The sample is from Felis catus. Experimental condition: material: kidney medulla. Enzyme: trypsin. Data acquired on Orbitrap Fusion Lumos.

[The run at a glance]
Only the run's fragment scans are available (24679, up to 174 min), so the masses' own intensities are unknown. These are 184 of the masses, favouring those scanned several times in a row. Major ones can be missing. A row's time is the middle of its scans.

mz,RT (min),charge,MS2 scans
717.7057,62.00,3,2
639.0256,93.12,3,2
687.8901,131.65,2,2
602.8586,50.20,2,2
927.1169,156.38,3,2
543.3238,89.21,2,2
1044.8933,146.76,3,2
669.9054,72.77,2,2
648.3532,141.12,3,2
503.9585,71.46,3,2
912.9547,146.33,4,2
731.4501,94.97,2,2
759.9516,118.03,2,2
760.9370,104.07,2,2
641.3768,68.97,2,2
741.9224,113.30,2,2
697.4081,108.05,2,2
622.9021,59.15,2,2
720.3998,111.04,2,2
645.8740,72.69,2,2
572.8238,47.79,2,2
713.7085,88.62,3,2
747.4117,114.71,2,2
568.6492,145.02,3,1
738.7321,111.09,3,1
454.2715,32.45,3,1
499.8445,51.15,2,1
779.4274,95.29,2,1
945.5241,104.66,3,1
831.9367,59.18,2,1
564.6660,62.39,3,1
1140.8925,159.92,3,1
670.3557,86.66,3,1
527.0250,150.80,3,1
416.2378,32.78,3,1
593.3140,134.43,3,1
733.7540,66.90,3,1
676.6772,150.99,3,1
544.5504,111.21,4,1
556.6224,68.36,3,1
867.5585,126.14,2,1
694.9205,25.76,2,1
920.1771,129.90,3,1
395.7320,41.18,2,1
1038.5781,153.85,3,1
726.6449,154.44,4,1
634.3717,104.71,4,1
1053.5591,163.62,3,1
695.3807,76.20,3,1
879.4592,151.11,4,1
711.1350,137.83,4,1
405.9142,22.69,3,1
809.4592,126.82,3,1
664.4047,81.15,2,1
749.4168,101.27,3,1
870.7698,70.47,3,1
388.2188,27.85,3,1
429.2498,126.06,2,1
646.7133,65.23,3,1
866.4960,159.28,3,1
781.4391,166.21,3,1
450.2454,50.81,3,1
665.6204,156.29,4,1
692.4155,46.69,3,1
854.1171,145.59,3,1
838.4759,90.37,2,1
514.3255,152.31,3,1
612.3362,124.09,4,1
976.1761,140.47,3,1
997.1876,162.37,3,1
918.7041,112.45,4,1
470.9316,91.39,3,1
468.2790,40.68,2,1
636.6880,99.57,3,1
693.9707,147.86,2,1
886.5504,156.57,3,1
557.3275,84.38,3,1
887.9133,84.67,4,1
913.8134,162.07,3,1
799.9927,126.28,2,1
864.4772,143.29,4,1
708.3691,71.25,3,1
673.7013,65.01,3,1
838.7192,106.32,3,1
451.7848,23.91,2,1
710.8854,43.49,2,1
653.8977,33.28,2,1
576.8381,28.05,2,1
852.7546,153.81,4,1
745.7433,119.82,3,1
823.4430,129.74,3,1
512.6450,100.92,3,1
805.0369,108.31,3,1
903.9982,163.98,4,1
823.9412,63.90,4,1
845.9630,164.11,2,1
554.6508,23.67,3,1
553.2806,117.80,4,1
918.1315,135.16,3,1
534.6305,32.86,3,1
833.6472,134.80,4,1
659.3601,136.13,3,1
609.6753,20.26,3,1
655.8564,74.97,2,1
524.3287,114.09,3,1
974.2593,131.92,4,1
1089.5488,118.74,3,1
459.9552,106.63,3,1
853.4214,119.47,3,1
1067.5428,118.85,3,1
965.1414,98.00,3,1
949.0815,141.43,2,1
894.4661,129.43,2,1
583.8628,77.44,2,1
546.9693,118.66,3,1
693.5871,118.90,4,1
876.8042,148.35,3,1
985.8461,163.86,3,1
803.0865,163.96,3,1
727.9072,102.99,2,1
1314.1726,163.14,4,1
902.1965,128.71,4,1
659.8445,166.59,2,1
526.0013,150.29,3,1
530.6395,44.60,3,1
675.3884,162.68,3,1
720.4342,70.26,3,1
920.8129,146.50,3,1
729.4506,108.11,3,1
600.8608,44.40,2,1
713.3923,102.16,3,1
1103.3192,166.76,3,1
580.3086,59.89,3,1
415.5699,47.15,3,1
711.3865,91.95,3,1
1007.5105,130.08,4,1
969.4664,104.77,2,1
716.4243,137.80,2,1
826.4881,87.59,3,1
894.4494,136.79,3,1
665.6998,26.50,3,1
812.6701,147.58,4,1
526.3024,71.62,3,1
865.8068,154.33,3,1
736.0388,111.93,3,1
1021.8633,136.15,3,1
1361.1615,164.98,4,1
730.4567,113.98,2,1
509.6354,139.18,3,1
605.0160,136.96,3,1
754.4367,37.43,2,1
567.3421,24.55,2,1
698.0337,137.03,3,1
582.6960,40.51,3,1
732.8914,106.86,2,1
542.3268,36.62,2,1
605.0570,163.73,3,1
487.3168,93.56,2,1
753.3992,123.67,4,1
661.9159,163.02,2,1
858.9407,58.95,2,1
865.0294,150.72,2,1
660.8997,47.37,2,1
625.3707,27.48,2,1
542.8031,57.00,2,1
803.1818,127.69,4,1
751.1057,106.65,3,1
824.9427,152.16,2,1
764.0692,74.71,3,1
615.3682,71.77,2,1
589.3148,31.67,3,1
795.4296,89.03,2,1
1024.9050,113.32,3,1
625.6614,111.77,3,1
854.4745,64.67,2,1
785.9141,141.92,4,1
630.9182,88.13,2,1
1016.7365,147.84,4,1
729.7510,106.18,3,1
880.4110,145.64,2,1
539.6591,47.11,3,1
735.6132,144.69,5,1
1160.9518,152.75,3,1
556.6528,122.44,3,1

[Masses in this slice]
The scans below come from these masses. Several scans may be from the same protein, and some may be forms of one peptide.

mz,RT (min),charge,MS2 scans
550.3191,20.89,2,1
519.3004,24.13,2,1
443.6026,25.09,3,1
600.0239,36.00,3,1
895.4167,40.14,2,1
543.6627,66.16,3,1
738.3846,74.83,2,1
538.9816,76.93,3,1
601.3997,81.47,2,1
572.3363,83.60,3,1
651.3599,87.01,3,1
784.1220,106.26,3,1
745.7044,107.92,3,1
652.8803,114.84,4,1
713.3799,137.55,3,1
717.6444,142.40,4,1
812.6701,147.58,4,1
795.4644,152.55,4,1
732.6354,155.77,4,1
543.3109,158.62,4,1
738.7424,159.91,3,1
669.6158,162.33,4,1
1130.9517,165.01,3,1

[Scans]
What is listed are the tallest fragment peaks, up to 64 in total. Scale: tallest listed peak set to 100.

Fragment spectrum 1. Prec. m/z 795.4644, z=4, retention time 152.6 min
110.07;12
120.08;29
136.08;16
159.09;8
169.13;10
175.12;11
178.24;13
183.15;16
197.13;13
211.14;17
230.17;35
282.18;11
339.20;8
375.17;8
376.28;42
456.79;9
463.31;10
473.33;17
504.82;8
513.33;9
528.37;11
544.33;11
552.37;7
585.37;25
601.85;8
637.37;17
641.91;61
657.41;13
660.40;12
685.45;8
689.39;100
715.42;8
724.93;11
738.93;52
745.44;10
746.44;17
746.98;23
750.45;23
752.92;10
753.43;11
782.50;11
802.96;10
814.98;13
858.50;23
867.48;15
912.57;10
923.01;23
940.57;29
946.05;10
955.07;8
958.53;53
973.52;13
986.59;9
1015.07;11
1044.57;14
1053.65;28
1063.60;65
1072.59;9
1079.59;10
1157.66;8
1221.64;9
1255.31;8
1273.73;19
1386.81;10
Peptide call: GLK[TMT6plex]ESPVIPLAESELLADILEEARK[TMT6plex] (high, 99%)
From: Trans-1,2-dihydrobenzene-1,2-diol dehydrogenase (BAX, A0ABI7Y8B6)
Peak identities: tag ion at 230.17, int(PLA) at 282.18, y1 at 376.28, b3 at 528.37, y7^2 at 544.33, y8^2 at 601.85, y9^2 at 637.37, b4 at 657.41, y4-17 at 715.42, y11^2 at 750.45, y12^2 at 814.98, y13^2 at 858.50, a7 at 912.57, y14^2 at 923.01, b7 at 940.57, y15^2 at 958.53, y16^2 at 1015.07, b8 at 1053.65, y17^2 at 1063.60, y9 at 1273.73, y10 at 1386.81

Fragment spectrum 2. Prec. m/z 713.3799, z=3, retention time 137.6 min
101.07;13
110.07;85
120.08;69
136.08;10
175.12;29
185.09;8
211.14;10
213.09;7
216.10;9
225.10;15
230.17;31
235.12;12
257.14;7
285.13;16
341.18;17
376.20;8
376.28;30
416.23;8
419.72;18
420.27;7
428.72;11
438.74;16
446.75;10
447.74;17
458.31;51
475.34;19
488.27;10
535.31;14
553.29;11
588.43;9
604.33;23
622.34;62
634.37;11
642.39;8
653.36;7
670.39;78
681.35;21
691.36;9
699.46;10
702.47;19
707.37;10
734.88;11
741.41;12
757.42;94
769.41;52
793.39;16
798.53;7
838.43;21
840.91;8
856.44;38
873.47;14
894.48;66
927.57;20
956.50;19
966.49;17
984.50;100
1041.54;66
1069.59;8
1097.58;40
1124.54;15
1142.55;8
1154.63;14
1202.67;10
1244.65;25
Peptide call: [TMT6plex]-GFTSFSQIFHSPDLAVR (high, 99%)
From: Serpin domain-containing protein (SERPING1, A0ABI7Y7Z6)
Peak identities: imm. Q at 101.07, imm. H at 110.07, imm. F at 120.08, y1 at 175.12, int(SP) at 185.09, int(PD) at 213.09, int(SQ) at 216.10, int(HS) at 225.10, tag ion at 230.17, int(FH-28) at 257.14, int(FH) at 285.13, y8-18^2 at 438.74, y8^2 at 447.74, y4 at 458.31, b3 at 535.31, b4-18 at 604.33, b4 at 622.34, y6-17 at 653.36, y6 at 670.39, b10^2 at 691.36, precursor-18^3 at 707.37, b11^2 at 734.88, a5 at 741.41, y7 at 757.42, b5 at 769.41, b6-18 at 838.43, b13^2 at 840.91, b6 at 856.44, y8 at 894.48, a7 at 956.50, b7-18 at 966.49, b7 at 984.50, y9 at 1041.54, a8 at 1069.59, b8 at 1097.58, y10 at 1154.63, b9 at 1244.65

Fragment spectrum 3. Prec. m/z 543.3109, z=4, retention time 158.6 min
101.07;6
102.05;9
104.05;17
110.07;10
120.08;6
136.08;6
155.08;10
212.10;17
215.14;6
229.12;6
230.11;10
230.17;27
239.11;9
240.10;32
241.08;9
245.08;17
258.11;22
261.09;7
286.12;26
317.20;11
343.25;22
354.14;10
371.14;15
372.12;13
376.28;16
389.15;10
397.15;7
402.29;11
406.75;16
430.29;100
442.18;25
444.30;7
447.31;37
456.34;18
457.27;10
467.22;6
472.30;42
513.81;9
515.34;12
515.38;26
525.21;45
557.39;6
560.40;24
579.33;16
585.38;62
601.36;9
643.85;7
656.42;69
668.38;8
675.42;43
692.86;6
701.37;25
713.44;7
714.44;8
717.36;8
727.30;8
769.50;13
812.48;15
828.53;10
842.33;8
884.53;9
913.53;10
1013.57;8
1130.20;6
Peptide call: [TMT6plex]-LLEALDEMLTHDIAK[TMT6plex] (high, 99%)
From: EH domain containing 2 (EHD2, A0ABI8ACV1)
Peak identities: imm. E at 102.05, imm. M at 104.05, imm. H at 110.07, int(LT) at 215.14, int(LD) at 229.12, tag ion at 230.17, int(TH) at 239.11, int(DE) at 245.08, int(EM) at 261.09, b1 at 343.25, int(THD) at 354.14, y1 at 376.28, y5^2 at 406.75, y2-17 at 430.29, y2 at 447.31, b2 at 456.34, y6^2 at 457.27, int(LTHD) at 467.22, y7^2 at 513.81, a3 at 557.39, y3 at 560.40, y8^2 at 579.33, b3 at 585.38, y9^2 at 643.85, b4 at 656.42, y4 at 675.42, y10^2 at 701.37, b5 at 769.50, y5 at 812.48, b6 at 884.53, y6 at 913.53, b7 at 1013.57

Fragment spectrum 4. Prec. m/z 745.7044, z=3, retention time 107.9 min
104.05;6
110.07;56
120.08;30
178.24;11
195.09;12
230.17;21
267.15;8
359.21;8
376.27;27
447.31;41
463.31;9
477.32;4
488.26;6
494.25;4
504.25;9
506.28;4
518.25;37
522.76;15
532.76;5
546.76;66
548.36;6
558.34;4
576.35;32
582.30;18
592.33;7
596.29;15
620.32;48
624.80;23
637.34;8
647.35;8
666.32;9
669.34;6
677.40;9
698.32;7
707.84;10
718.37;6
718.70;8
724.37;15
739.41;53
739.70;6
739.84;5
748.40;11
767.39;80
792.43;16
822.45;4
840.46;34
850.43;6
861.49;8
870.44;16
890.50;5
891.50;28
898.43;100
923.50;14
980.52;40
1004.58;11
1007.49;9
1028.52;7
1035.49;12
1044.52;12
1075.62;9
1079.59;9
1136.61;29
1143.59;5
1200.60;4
Peptide call: [TMT6plex]-EFNFMHGVGM[Oxidation]TYEAK[TMT6plex] (high, 99%)
From: Trans-1,2-dihydrobenzene-1,2-diol dehydrogenase (BAX, A0ABI7Y8B6)
Peak identities: imm. M at 104.05, imm. H at 110.07, imm. F at 120.08, int(HG) at 195.09, tag ion at 230.17, b1 at 359.21, y1 at 376.27, y2 at 447.31, b2 at 506.28, b6^2 at 518.25, b7^2 at 546.76, y3-18 at 558.34, y3 at 576.35, a3 at 592.33, b8^2 at 596.29, b3 at 620.32, b9^2 at 624.80, y10-64^2 at 637.34, y10^2 at 669.34, b10^2 at 698.32, precursor-64^3 at 724.37, y4 at 739.41, precursor-18^3 at 739.70, b11-18^2 at 739.84, b4 at 767.39, y5-18 at 822.45, y5 at 840.46, a5 at 870.44, b5 at 898.43, y6-64 at 923.50, y7-64 at 980.52, a6 at 1007.49, b6 at 1035.49, y7 at 1044.52, y8-64 at 1079.59, y9-64 at 1136.61, y8 at 1143.59, y9 at 1200.60

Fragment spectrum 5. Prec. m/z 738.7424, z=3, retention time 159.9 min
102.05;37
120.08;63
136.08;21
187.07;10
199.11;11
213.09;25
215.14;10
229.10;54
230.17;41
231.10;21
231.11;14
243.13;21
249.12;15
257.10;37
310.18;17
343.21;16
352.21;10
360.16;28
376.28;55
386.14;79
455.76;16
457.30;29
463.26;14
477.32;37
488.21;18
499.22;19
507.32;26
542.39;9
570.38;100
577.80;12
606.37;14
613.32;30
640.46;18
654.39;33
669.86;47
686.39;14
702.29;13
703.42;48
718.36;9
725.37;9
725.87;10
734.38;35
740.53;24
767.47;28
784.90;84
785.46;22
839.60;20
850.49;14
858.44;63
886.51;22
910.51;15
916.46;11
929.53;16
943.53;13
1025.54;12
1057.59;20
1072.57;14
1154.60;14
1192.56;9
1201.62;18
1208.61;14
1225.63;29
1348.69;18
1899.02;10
Peptide call: [TMT6plex]-VLEDVTGEEFVLFMK[TMT6plex] (high, 99%)
From: Apoptosis inhibitor 5 (API5, A0ABI7ZNT8)
Peak identities: imm. E at 102.05, imm. F at 120.08, tag ion at 230.17, y1 at 376.28, y2 at 507.32, y3 at 654.39, b4 at 686.39, y4 at 767.47, b5 at 785.46, b6 at 886.51, b7 at 943.53, b8 at 1072.57, b9 at 1201.62, b10 at 1348.69

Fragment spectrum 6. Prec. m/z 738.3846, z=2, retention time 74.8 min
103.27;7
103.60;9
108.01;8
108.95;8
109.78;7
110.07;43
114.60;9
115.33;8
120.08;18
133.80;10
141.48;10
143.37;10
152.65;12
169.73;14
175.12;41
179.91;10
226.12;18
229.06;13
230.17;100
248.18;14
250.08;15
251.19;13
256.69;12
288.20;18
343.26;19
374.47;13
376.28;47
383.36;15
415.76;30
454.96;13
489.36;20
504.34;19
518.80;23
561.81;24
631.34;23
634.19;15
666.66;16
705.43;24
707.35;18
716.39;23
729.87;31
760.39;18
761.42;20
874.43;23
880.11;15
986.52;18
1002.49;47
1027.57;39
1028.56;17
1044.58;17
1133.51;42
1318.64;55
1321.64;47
Peptide call: [TMT6plex]-LC[Carbamidomethyl]QENQWLR (high, 99%)
From: Kinesin light chain (KLC4, A0ABI8AI97)
Peak identities: y1 at 175.12, tag ion at 230.17, y2 at 288.20, b1 at 343.26, b3 at 631.34, y5 at 716.39, precursor-17^2 at 729.87, b4 at 760.39, b5 at 874.43, b6 at 1002.49, y8 at 1133.51

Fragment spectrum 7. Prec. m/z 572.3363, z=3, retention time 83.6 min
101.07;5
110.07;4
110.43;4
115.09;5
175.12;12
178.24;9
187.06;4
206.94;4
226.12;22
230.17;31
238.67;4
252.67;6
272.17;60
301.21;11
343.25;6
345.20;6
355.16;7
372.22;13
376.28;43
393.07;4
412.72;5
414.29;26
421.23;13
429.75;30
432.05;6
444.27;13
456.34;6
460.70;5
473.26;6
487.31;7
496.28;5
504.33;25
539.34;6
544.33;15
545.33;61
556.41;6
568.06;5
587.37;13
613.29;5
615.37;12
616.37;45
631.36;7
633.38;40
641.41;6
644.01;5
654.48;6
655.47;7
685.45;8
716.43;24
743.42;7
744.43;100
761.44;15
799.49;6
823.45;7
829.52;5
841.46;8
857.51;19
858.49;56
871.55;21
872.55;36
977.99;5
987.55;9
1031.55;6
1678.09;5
Peptide call: [TMT6plex]-AIMAQLPQEQK[TMT6plex] (high, 99%)
From: Catenin alpha 1 (CTNNA1, A0ABI7ZCV9)
Peak identities: imm. Q at 101.07, int(PQ) at 226.12, tag ion at 230.17, y2^2 at 252.67, b1 at 301.21, int(PQE) at 355.16, y4-18^2 at 372.22, y1 at 376.28, b2 at 414.29, y5-17^2 at 421.23, y5^2 at 429.75, y2-17 at 487.31, y2 at 504.33, b3 at 545.33, y3-18 at 615.37, b4 at 616.37, y3 at 633.38, a5 at 716.43, y4-18 at 743.42, b5 at 744.43, y4 at 761.44, a6 at 829.52, y5-17 at 841.46, b6 at 857.51, y5 at 858.49

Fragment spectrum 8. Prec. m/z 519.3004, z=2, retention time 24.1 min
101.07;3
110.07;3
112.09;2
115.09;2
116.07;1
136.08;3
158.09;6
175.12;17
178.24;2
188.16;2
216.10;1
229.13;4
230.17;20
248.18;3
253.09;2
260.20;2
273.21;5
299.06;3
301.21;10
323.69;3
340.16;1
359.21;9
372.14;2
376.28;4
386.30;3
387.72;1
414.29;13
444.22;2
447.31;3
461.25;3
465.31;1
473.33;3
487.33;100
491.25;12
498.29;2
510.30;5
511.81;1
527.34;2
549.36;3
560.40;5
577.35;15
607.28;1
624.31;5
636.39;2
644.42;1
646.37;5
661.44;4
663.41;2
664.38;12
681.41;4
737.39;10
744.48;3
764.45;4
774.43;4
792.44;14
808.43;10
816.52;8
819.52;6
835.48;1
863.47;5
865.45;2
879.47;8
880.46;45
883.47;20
Peptide call: [TMT6plex]-ALYSQAR (high, 99%)
From: Inter-alpha-trypsin inhibitor heavy chain 2 (ITIH2, A0ABI7Y5K4)
Peak identities: imm. Q at 101.07, imm. R-17 at 112.09, imm. Y at 136.08, y1-17 at 158.09, y1 at 175.12, y2-17 at 229.13, tag ion at 230.17, a1 at 273.21, b1 at 301.21, a2 at 386.30, b2 at 414.29, y4-17 at 444.22, y4 at 461.25, precursor-18^2 at 510.30, a3 at 549.36, b3 at 577.35, y5-17 at 607.28, y5 at 624.31, a4 at 636.39, b4-18 at 646.37, b4 at 664.38, y6 at 737.39, a5 at 764.45, b5-18 at 774.43, b5 at 792.44, b6 at 863.47

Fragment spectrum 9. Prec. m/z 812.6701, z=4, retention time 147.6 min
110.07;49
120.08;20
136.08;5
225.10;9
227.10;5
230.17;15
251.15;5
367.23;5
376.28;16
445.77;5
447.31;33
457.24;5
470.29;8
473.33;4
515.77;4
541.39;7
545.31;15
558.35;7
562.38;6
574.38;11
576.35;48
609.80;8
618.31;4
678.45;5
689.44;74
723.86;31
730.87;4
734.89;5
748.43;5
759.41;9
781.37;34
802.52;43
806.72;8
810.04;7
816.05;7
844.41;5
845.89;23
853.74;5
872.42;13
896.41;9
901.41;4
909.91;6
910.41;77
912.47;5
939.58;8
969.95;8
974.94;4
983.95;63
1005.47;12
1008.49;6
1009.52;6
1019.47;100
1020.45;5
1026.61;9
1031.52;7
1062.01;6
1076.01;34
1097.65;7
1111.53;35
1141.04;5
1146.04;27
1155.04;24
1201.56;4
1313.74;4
Peptide call: [TMT6plex]-LSDVDRDGMLDDEEFALASHLIEAK[TMT6plex] (high, 99%)
From: EH domain containing 2 (EHD2, A0ABI8ACV1)
Peak identities: imm. H at 110.07, imm. F at 120.08, int(SH) at 225.10, tag ion at 230.17, int(HL) at 251.15, y1 at 376.28, y2 at 447.31, y6^2 at 470.29, b7^2 at 515.77, b3 at 545.31, y3-18 at 558.35, y3 at 576.35, b9^2 at 609.80, y4 at 689.44, b11^2 at 723.86, b5 at 759.41, b12^2 at 781.37, y5 at 802.52, b20^3 at 816.05, b13^2 at 845.89, b21^3 at 853.74, b14-18^2 at 901.41, b14^2 at 910.41, y6 at 939.58, b15-18^2 at 974.94, b15^2 at 983.95, b16^2 at 1019.47, y7 at 1026.61, b17^2 at 1076.01, y8 at 1097.65, b18^2 at 1111.53, b19-18^2 at 1146.04, b19^2 at 1155.04

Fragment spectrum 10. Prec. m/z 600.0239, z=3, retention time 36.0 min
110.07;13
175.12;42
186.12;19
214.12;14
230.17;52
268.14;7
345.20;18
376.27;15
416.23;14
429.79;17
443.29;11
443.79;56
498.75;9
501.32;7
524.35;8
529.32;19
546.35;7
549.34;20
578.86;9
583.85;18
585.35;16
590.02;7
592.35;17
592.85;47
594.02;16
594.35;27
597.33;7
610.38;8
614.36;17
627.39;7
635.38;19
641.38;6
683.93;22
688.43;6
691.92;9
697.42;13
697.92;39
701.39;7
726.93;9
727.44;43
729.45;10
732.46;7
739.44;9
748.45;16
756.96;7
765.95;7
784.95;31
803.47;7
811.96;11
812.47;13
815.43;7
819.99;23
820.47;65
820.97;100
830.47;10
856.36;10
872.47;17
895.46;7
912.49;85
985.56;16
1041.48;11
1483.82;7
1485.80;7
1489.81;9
Peptide call: [TMT6plex]-DALK[TMT6plex]PNSPLTQR (high, 99%)
From: Tetratricopeptide repeat protein 38 (TTC38, A0ABI8A2Z4)
Peak identities: y1 at 175.12, tag ion at 230.17, b1 at 345.20, b2 at 416.23, b4^2 at 443.79, a3 at 501.32, b3 at 529.32, b6^2 at 549.34, b7-18^2 at 583.85, b7^2 at 592.85, precursor-18^3 at 594.02, precursor-17^3 at 594.35, y5-17 at 597.33, y5 at 614.36, y9^2 at 635.38, b8^2 at 641.38, y10^2 at 691.92, b9^2 at 697.92, y6 at 701.39, y11^2 at 727.44, b10-18^2 at 739.44, b10^2 at 748.45, b11-18^2 at 803.47, y8-17 at 895.46, y8 at 912.49

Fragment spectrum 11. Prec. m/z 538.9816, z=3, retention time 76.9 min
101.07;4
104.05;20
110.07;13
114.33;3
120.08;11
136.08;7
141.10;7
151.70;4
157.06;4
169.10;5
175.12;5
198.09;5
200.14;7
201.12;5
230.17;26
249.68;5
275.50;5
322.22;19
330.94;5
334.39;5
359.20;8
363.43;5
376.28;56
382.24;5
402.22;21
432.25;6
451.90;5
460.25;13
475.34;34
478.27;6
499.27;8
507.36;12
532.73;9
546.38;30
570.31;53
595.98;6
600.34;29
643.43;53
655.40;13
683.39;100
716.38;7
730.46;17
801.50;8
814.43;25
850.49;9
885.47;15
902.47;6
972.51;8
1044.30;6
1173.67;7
Peptide call: [TMT6plex]-GDPALMASPAVK[TMT6plex] (high, 99%)
From: NAD(P)H-hydrate epimerase (NAXE, A0ABI7X533)
Peak identities: imm. M at 104.05, int(PA-28) at 141.10, int(PA) at 169.10, tag ion at 230.17, y4^2 at 322.22, y1 at 376.28, b2 at 402.22, y2 at 475.34, b3 at 499.27, y3 at 546.38, b4 at 570.31, y4 at 643.43, a5 at 655.40, b5 at 683.39, y5 at 730.46, y6 at 801.50, b6 at 814.43, b7 at 885.47, b8 at 972.51

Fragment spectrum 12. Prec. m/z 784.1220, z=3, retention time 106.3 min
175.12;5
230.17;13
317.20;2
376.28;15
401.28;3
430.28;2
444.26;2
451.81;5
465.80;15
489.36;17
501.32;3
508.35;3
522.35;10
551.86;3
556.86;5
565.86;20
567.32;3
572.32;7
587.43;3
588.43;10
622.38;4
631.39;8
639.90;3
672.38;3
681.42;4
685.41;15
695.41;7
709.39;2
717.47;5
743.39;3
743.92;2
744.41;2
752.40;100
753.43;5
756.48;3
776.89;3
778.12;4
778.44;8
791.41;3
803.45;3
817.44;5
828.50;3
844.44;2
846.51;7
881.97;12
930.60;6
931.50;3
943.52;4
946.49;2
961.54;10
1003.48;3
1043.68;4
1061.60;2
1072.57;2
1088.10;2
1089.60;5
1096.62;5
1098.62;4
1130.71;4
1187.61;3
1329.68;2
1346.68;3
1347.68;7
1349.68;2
Peptide call: [TMT6plex]-K[TMT6plex]LTELSMQDEEVIK[TMT6plex] (high, 99%)
From: Mitochondrial import inner membrane translocase subunit (TIMM10, A0ABI7ZAG0)
Peak identities: tag ion at 230.17, y1 at 376.28, b3^2 at 401.28, b4^2 at 465.80, y2 at 489.36, b5^2 at 522.35, b6-18^2 at 556.86, b6^2 at 565.86, b1 at 587.43, y3 at 588.43, b7-18^2 at 622.38, b8^2 at 695.41, y4 at 717.47, b9-18^2 at 743.92, b9-17^2 at 744.41, precursor-18^3 at 778.12, precursor-17^3 at 778.44, b10^2 at 817.44, y5-18 at 828.50, y5 at 846.51, b11^2 at 881.97, b4 at 930.60, b12^2 at 931.50, y6 at 961.54, b5 at 1043.68, y7-17 at 1072.57, y7 at 1089.60, b6 at 1130.71

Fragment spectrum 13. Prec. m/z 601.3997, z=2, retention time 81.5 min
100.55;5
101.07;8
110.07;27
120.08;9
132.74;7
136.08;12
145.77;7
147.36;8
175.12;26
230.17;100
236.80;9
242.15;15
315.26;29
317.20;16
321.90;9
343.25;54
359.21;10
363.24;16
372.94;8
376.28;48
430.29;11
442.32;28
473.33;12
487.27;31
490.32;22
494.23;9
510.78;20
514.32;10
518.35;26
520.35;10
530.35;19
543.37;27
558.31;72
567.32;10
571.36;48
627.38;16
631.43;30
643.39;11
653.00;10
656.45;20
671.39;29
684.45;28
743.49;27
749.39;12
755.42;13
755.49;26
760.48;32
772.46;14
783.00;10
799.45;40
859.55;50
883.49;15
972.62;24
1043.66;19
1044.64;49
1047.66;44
Peptide call: [TMT6plex]-LVEIAAK[TMT6plex] (high, 99%)
From: Acyl-coenzyme A oxidase (ACOX1, A0ABI8AGI4)
Peak identities: tag ion at 230.17, a1 at 315.26, b1 at 343.25, y1 at 376.28, y2-17 at 430.29, b2 at 442.32, y3 at 518.35, a3 at 543.37, b3 at 571.36, y4 at 631.43, a4 at 656.45, b4 at 684.45, b5 at 755.49, y5 at 760.48, y6 at 859.55

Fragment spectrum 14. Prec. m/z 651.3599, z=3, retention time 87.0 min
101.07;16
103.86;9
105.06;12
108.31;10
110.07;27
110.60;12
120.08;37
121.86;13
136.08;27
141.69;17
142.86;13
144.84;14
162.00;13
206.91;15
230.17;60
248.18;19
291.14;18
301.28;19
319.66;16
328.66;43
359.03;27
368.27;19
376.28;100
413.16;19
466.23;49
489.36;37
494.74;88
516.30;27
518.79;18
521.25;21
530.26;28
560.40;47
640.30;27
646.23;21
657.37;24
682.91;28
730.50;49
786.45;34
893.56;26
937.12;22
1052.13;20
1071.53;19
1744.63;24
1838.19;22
Peptide call: [TMT6plex]-DSHSFQGAYGLALK[TMT6plex] (high, 99%)
From: Tensin 2 (TNS2, A0ABI8AMF4)
Peak identities: imm. Q at 101.07, imm. H at 110.07, imm. F at 120.08, imm. Y at 136.08, tag ion at 230.17, b4-18^2 at 319.66, b4^2 at 328.66, y1 at 376.28, b6^2 at 466.23, y2 at 489.36, b7^2 at 494.74, b8-18^2 at 521.25, b8^2 at 530.26, y3 at 560.40, b10^2 at 640.30, y5 at 730.50, y6 at 893.56

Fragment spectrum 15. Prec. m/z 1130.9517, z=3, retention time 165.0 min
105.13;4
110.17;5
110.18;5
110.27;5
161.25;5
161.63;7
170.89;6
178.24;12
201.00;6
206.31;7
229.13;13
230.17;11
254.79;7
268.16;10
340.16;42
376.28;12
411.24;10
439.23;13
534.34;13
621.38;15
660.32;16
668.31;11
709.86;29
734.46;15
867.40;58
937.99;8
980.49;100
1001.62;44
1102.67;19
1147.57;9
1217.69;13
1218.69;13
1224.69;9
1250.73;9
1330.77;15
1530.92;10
Peptide call: [TMT6plex]-FMC[Carbamidomethyl]AQLPNQVLESISIIDTPGILSGTK[TMT6plex] (fairly high, 90%)
From: EH domain containing 2 (EHD2, A0ABI8ACV1)
Peak identities: tag ion at 230.17, int(PGI) at 268.16, int(PNQ) at 340.16, y1 at 376.28, int(PNQV) at 439.23, y3 at 534.34, y4 at 621.38, b3 at 668.31, y5 at 734.46, b5 at 867.40, b6 at 980.49, y8 at 1001.62, y9 at 1102.67, y10 at 1217.69, y11 at 1330.77

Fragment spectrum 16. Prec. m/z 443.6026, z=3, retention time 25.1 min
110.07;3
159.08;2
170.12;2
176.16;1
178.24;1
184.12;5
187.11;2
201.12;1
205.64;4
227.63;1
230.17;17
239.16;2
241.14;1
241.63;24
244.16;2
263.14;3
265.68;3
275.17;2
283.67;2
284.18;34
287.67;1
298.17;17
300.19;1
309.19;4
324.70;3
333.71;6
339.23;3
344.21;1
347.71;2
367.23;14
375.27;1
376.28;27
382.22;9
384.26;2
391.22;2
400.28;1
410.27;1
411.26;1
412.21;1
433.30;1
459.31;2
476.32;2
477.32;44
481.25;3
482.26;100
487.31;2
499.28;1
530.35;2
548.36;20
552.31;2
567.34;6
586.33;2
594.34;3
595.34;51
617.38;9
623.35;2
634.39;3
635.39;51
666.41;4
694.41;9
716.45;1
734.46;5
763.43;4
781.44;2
Peptide call: [TMT6plex]-HDLVSATK[TMT6plex] (high, 99%)
From: Inter-alpha-trypsin inhibitor heavy chain 2 (ITIH2, A0ABI7Y5K4)
Peak identities: imm. H at 110.07, int(SA) at 159.08, b1^2 at 184.12, int(VS) at 187.11, tag ion at 230.17, y2^2 at 239.16, b2^2 at 241.63, y3-18^2 at 265.68, b3^2 at 298.17, int(LVS) at 300.19, y4-18^2 at 309.19, a1 at 339.23, b4^2 at 347.71, b1 at 367.23, y1 at 376.28, b5-18^2 at 382.22, b5^2 at 391.22, y2-18 at 459.31, y2 at 477.32, b2 at 482.26, y3-18 at 530.35, y3 at 548.36, a3 at 567.34, b3 at 595.34, y4-18 at 617.38, y4 at 635.39, a4 at 666.41, b4 at 694.41, y5-18 at 716.45, y5 at 734.46, b5-18 at 763.43, b5 at 781.44

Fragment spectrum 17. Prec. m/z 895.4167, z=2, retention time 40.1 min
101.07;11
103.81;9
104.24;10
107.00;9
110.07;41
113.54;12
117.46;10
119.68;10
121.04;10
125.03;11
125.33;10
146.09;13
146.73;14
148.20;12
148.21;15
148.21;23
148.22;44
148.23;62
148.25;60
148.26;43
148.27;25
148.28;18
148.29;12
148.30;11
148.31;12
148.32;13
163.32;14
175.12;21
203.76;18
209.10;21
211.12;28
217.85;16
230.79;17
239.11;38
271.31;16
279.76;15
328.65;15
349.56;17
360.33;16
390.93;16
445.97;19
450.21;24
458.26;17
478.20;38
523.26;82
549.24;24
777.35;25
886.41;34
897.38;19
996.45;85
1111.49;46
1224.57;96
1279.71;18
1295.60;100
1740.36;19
Peptide call: none found

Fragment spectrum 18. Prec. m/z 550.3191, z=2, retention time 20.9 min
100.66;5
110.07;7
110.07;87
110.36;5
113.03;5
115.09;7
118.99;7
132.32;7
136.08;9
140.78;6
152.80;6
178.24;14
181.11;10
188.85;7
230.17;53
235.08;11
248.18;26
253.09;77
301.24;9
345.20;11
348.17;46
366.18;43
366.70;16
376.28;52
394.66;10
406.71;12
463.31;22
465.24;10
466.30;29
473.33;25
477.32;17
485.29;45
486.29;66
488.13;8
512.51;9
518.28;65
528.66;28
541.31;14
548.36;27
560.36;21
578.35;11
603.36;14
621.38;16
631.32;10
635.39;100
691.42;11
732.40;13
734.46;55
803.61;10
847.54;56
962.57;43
Compared with scan 16, this peptide measures about 229.16 Da lighter. The peaks in common include that scan's y1, y2, y3, y4 and y5. Moved by the same mass: scan 16's b2 to 253.09, b3 to 366.18, b4 to 465.24.
Peptide call: HDLVSATK[TMT6plex] (high, 99%)
From: Inter-alpha-trypsin inhibitor heavy chain 2 (ITIH2, A0ABI7Y5K4)
Peak identities: imm. H at 110.07, tag ion at 230.17, b2-18 at 235.08, b2 at 253.09, b3-18 at 348.17, b3 at 366.18, y1 at 376.28, b4 at 465.24, y2 at 477.32, precursor-18^2 at 541.31, y3 at 548.36, y4 at 635.39, y5 at 734.46, y6 at 847.54, y7 at 962.57

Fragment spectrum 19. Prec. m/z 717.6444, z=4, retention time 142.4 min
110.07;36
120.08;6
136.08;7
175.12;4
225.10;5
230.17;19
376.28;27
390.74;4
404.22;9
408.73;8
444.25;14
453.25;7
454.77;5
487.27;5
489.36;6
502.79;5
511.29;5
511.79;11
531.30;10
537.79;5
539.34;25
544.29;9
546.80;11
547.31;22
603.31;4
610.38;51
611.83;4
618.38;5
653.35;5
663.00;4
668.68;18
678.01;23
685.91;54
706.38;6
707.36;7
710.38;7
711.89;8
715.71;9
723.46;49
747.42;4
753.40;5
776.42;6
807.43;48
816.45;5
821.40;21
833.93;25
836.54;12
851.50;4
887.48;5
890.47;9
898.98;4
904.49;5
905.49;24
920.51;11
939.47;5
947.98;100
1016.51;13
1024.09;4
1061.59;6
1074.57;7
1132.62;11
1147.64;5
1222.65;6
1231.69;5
Peptide call: [TMT6plex]-EQGYNPFK[TMT6plex]EDLDHLLAYK[TMT6plex] (high, 99%)
From: Nudix hydrolase domain-containing protein (NUDT15, A0ABI7ZE40)
Peak identities: imm. H at 110.07, imm. F at 120.08, imm. Y at 136.08, tag ion at 230.17, y1 at 376.28, b2 at 487.27, y2 at 539.34, b3 at 544.29, y3 at 610.38, b13^3 at 678.01, b4 at 707.36, b8^2 at 711.89, b14^3 at 715.71, y4 at 723.46, b15^3 at 753.40, b9^2 at 776.42, b5 at 821.40, b10^2 at 833.93, y5 at 836.54, b11^2 at 890.47, b12-17^2 at 939.47, b12^2 at 947.98, b13^2 at 1016.51, y13^2 at 1024.09

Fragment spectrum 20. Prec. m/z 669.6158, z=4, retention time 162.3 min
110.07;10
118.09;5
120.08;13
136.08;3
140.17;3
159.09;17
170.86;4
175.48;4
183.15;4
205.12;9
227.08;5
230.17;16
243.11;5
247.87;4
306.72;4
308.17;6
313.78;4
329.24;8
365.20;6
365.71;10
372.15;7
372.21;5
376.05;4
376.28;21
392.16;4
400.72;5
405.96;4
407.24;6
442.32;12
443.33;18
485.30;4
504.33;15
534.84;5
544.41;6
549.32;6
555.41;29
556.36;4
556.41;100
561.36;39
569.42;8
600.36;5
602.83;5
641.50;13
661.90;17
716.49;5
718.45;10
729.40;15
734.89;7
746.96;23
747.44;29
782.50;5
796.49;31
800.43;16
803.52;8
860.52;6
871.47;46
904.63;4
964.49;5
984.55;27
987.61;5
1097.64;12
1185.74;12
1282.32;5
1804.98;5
Peptide call: [TMT6plex]-LQEEAALLNQEFAEIWGQK[TMT6plex] (high, 99%)
From: Angiotensin-converting enzyme (ACE, A0ABI7Z7Y4)
Peak identities: imm. F at 120.08, imm. W at 159.09, tag ion at 230.17, y4-17^2 at 365.71, int(NQE) at 372.15, y1 at 376.28, y2 at 504.33, y3 at 561.36, b3 at 600.36, b4 at 729.40, y4 at 747.44, b5 at 800.43, y5 at 860.52, b6 at 871.47, b7 at 984.55, b8 at 1097.64, y13 at 1804.98

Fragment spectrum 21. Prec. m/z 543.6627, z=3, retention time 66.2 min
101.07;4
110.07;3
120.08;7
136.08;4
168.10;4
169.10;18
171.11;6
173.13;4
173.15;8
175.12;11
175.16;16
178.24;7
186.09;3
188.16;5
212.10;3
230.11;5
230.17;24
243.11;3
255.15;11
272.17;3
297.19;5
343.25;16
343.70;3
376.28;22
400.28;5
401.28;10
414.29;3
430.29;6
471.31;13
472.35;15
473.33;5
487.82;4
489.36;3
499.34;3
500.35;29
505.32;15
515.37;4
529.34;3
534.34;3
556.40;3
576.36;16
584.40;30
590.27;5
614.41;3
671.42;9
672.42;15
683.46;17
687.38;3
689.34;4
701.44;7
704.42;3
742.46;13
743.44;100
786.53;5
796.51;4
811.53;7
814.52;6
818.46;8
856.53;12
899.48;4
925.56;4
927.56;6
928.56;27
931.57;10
Peptide call: [TMT6plex]-LQLVQGGQAEK[TMT6plex] (high, 99%)
From: Phenylalanine--tRNA ligase alpha subunit (FARSA, A0ABI8ARW3)
Peak identities: imm. Q at 101.07, tag ion at 230.17, int(QGG) at 243.11, b1 at 343.25, y4-18^2 at 343.70, y1 at 376.28, b2 at 471.31, y2 at 505.32, a3 at 556.40, y3 at 576.36, b3 at 584.40, b4 at 683.46, y4-17 at 687.38, y4 at 704.42, b5 at 811.53, y6 at 818.46, b7 at 925.56

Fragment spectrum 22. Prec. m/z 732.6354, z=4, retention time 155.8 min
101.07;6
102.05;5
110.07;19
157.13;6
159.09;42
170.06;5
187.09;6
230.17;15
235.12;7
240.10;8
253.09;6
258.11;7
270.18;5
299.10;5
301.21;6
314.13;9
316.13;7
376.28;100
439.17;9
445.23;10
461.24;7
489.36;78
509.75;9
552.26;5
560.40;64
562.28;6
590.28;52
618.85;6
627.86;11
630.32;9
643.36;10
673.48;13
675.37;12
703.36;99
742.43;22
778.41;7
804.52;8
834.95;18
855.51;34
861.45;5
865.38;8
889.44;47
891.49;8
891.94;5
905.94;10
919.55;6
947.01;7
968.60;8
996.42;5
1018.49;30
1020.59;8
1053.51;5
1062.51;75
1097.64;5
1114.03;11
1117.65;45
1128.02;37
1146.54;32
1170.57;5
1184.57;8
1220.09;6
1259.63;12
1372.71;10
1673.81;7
Peptide call: [TMT6plex]-AC[Carbamidomethyl]ELWEQILWDHPTDMLALK[TMT6plex] (high, 99%)
From: Tetratricopeptide repeat protein 38 (TTC38, A0ABI8A2Z4)
Peak identities: imm. Q at 101.07, imm. E at 102.05, imm. H at 110.07, imm. W at 159.09, tag ion at 230.17, int(HP) at 235.12, int(EQ-18) at 240.10, int(DH) at 253.09, int(EQ) at 258.11, b1 at 301.21, int(PTD) at 314.13, int(WE) at 316.13, y1 at 376.28, int(WDH) at 439.17, b2 at 461.24, y2 at 489.36, int(LWDH) at 552.26, y3 at 560.40, a3 at 562.28, b3 at 590.28, y9-18^2 at 618.85, y9^2 at 627.86, y4 at 673.48, a4 at 675.37, b4 at 703.36, y11^2 at 778.41, y5 at 804.52, y12^2 at 834.95, a5 at 861.45, b5 at 889.44, y13^2 at 891.49, b12^2 at 905.94, y6 at 919.55, y14-17^2 at 947.01, b6 at 1018.49, y7 at 1020.59, b15-18^2 at 1053.51, b15^2 at 1062.51, y8 at 1117.65, b16^2 at 1128.02, b7 at 1146.54, b17^2 at 1184.57, b18^2 at 1220.09, b8 at 1259.63, b9 at 1372.71, b11 at 1673.81

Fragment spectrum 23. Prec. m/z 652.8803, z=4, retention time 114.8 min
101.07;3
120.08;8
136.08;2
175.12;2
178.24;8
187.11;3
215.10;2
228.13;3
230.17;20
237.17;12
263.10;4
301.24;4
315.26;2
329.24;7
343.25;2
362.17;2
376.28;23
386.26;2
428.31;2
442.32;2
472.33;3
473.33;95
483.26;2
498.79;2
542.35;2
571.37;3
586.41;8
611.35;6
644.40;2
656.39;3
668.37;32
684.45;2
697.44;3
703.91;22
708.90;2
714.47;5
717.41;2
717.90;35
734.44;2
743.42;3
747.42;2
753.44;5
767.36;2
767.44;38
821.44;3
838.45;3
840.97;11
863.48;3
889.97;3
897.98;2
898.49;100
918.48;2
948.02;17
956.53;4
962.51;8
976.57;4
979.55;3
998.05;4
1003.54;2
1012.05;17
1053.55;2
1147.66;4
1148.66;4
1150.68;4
Peptide call: [TMT6plex]-VVNNSPRPQNVVFDVQIPK[TMT6plex] (high, 99%)
From: Inter-alpha-trypsin inhibitor heavy chain 2 (ITIH2, A0ABI7Y5K4)
Peak identities: imm. Q at 101.07, imm. F at 120.08, int(DV-28) at 187.11, int(DV) at 215.10, int(VQ) at 228.13, tag ion at 230.17, y2^2 at 237.17, int(FD) at 263.10, a1 at 301.24, b1 at 329.24, int(VFD) at 362.17, y1 at 376.28, b2 at 428.31, y2 at 473.33, b7^2 at 498.79, b3 at 542.35, y3 at 586.41, b9^2 at 611.35, b4 at 656.39, b10^2 at 668.37, y4-17 at 697.44, b11-18^2 at 708.90, y4 at 714.47, b11^2 at 717.90, b5 at 743.42, b12^2 at 767.44, b13^2 at 840.97, b14-17^2 at 889.97, b14^2 at 898.49, b15^2 at 948.02, b7-17 at 979.55, b16-17^2 at 1003.54, b16^2 at 1012.05

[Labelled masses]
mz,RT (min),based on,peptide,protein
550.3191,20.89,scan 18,HDLVSATK[TMT6plex],ITIH2
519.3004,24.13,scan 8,[TMT6plex]-ALYSQAR,ITIH2
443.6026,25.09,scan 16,[TMT6plex]-HDLVSATK[TMT6plex],ITIH2
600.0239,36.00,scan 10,[TMT6plex]-DALK[TMT6plex]PNSPLTQR,TTC38
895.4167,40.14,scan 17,unassigned,-
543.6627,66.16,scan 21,[TMT6plex]-LQLVQGGQAEK[TMT6plex],FARSA
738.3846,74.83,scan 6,[TMT6plex]-LC[Carbamidomethyl]QENQWLR,KLC4
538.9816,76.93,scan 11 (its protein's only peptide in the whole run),[TMT6plex]-GDPALMASPAVK[TMT6plex],NAXE (rests on one peptide)
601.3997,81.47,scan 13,[TMT6plex]-LVEIAAK[TMT6plex],ACOX1
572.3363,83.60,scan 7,[TMT6plex]-AIMAQLPQEQK[TMT6plex],CTNNA1
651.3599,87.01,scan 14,[TMT6plex]-DSHSFQGAYGLALK[TMT6plex],TNS2
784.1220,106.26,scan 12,[TMT6plex]-K[TMT6plex]LTELSMQDEEVIK[TMT6plex],TIMM10
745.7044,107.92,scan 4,[TMT6plex]-EFNFMHGVGM[Oxidation]TYEAK[TMT6plex],BAX
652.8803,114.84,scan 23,[TMT6plex]-VVNNSPRPQNVVFDVQIPK[TMT6plex],ITIH2
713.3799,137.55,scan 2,[TMT6plex]-GFTSFSQIFHSPDLAVR,SERPING1
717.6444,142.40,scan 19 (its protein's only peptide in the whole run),[TMT6plex]-EQGYNPFK[TMT6plex]EDLDHLLAYK[TMT6plex],NUDT15 (rests on one peptide)
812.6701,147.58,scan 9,[TMT6plex]-LSDVDRDGMLDDEEFALASHLIEAK[TMT6plex],EHD2
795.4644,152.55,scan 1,GLK[TMT6plex]ESPVIPLAESELLADILEEARK[TMT6plex],BAX
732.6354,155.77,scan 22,[TMT6plex]-AC[Carbamidomethyl]ELWEQILWDHPTDMLALK[TMT6plex],TTC38
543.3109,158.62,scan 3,[TMT6plex]-LLEALDEMLTHDIAK[TMT6plex],EHD2
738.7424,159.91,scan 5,[TMT6plex]-VLEDVTGEEFVLFMK[TMT6plex],API5
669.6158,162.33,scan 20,[TMT6plex]-LQEEAALLNQEFAEIWGQK[TMT6plex],ACE
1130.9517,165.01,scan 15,[TMT6plex]-FMC[Carbamidomethyl]AQLPNQVLESISIIDTPGILSGTK[TMT6plex],EHD2

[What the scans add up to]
- Scans 1 and 4: 2 peptides of Trans-1,2-dihydrobenzene-1,2-diol dehydrogenase (BAX, A0ABI7Y8B6). These scans cover residues 277-291 and 300-324 of its 335 residues.
- Scans 3, 9 and 15: 3 peptides of EH domain containing 2 (EHD2, A0ABI8ACV1). These scans cover residues 136-162, 378-392 and 492-516 of its 543 residues.
- Scans 8, 16, 18 and 23: 3 peptides of Inter-alpha-trypsin inhibitor heavy chain 2 (ITIH2, A0ABI7Y5K4). These scans cover residues 94-112, 140-146 and 360-367 of its 946 residues.
- Scans 10 and 22: 2 peptides of Tetratricopeptide repeat protein 38 (TTC38, A0ABI8A2Z4). These scans cover residues 101-120 and 420-431 of its 443 residues.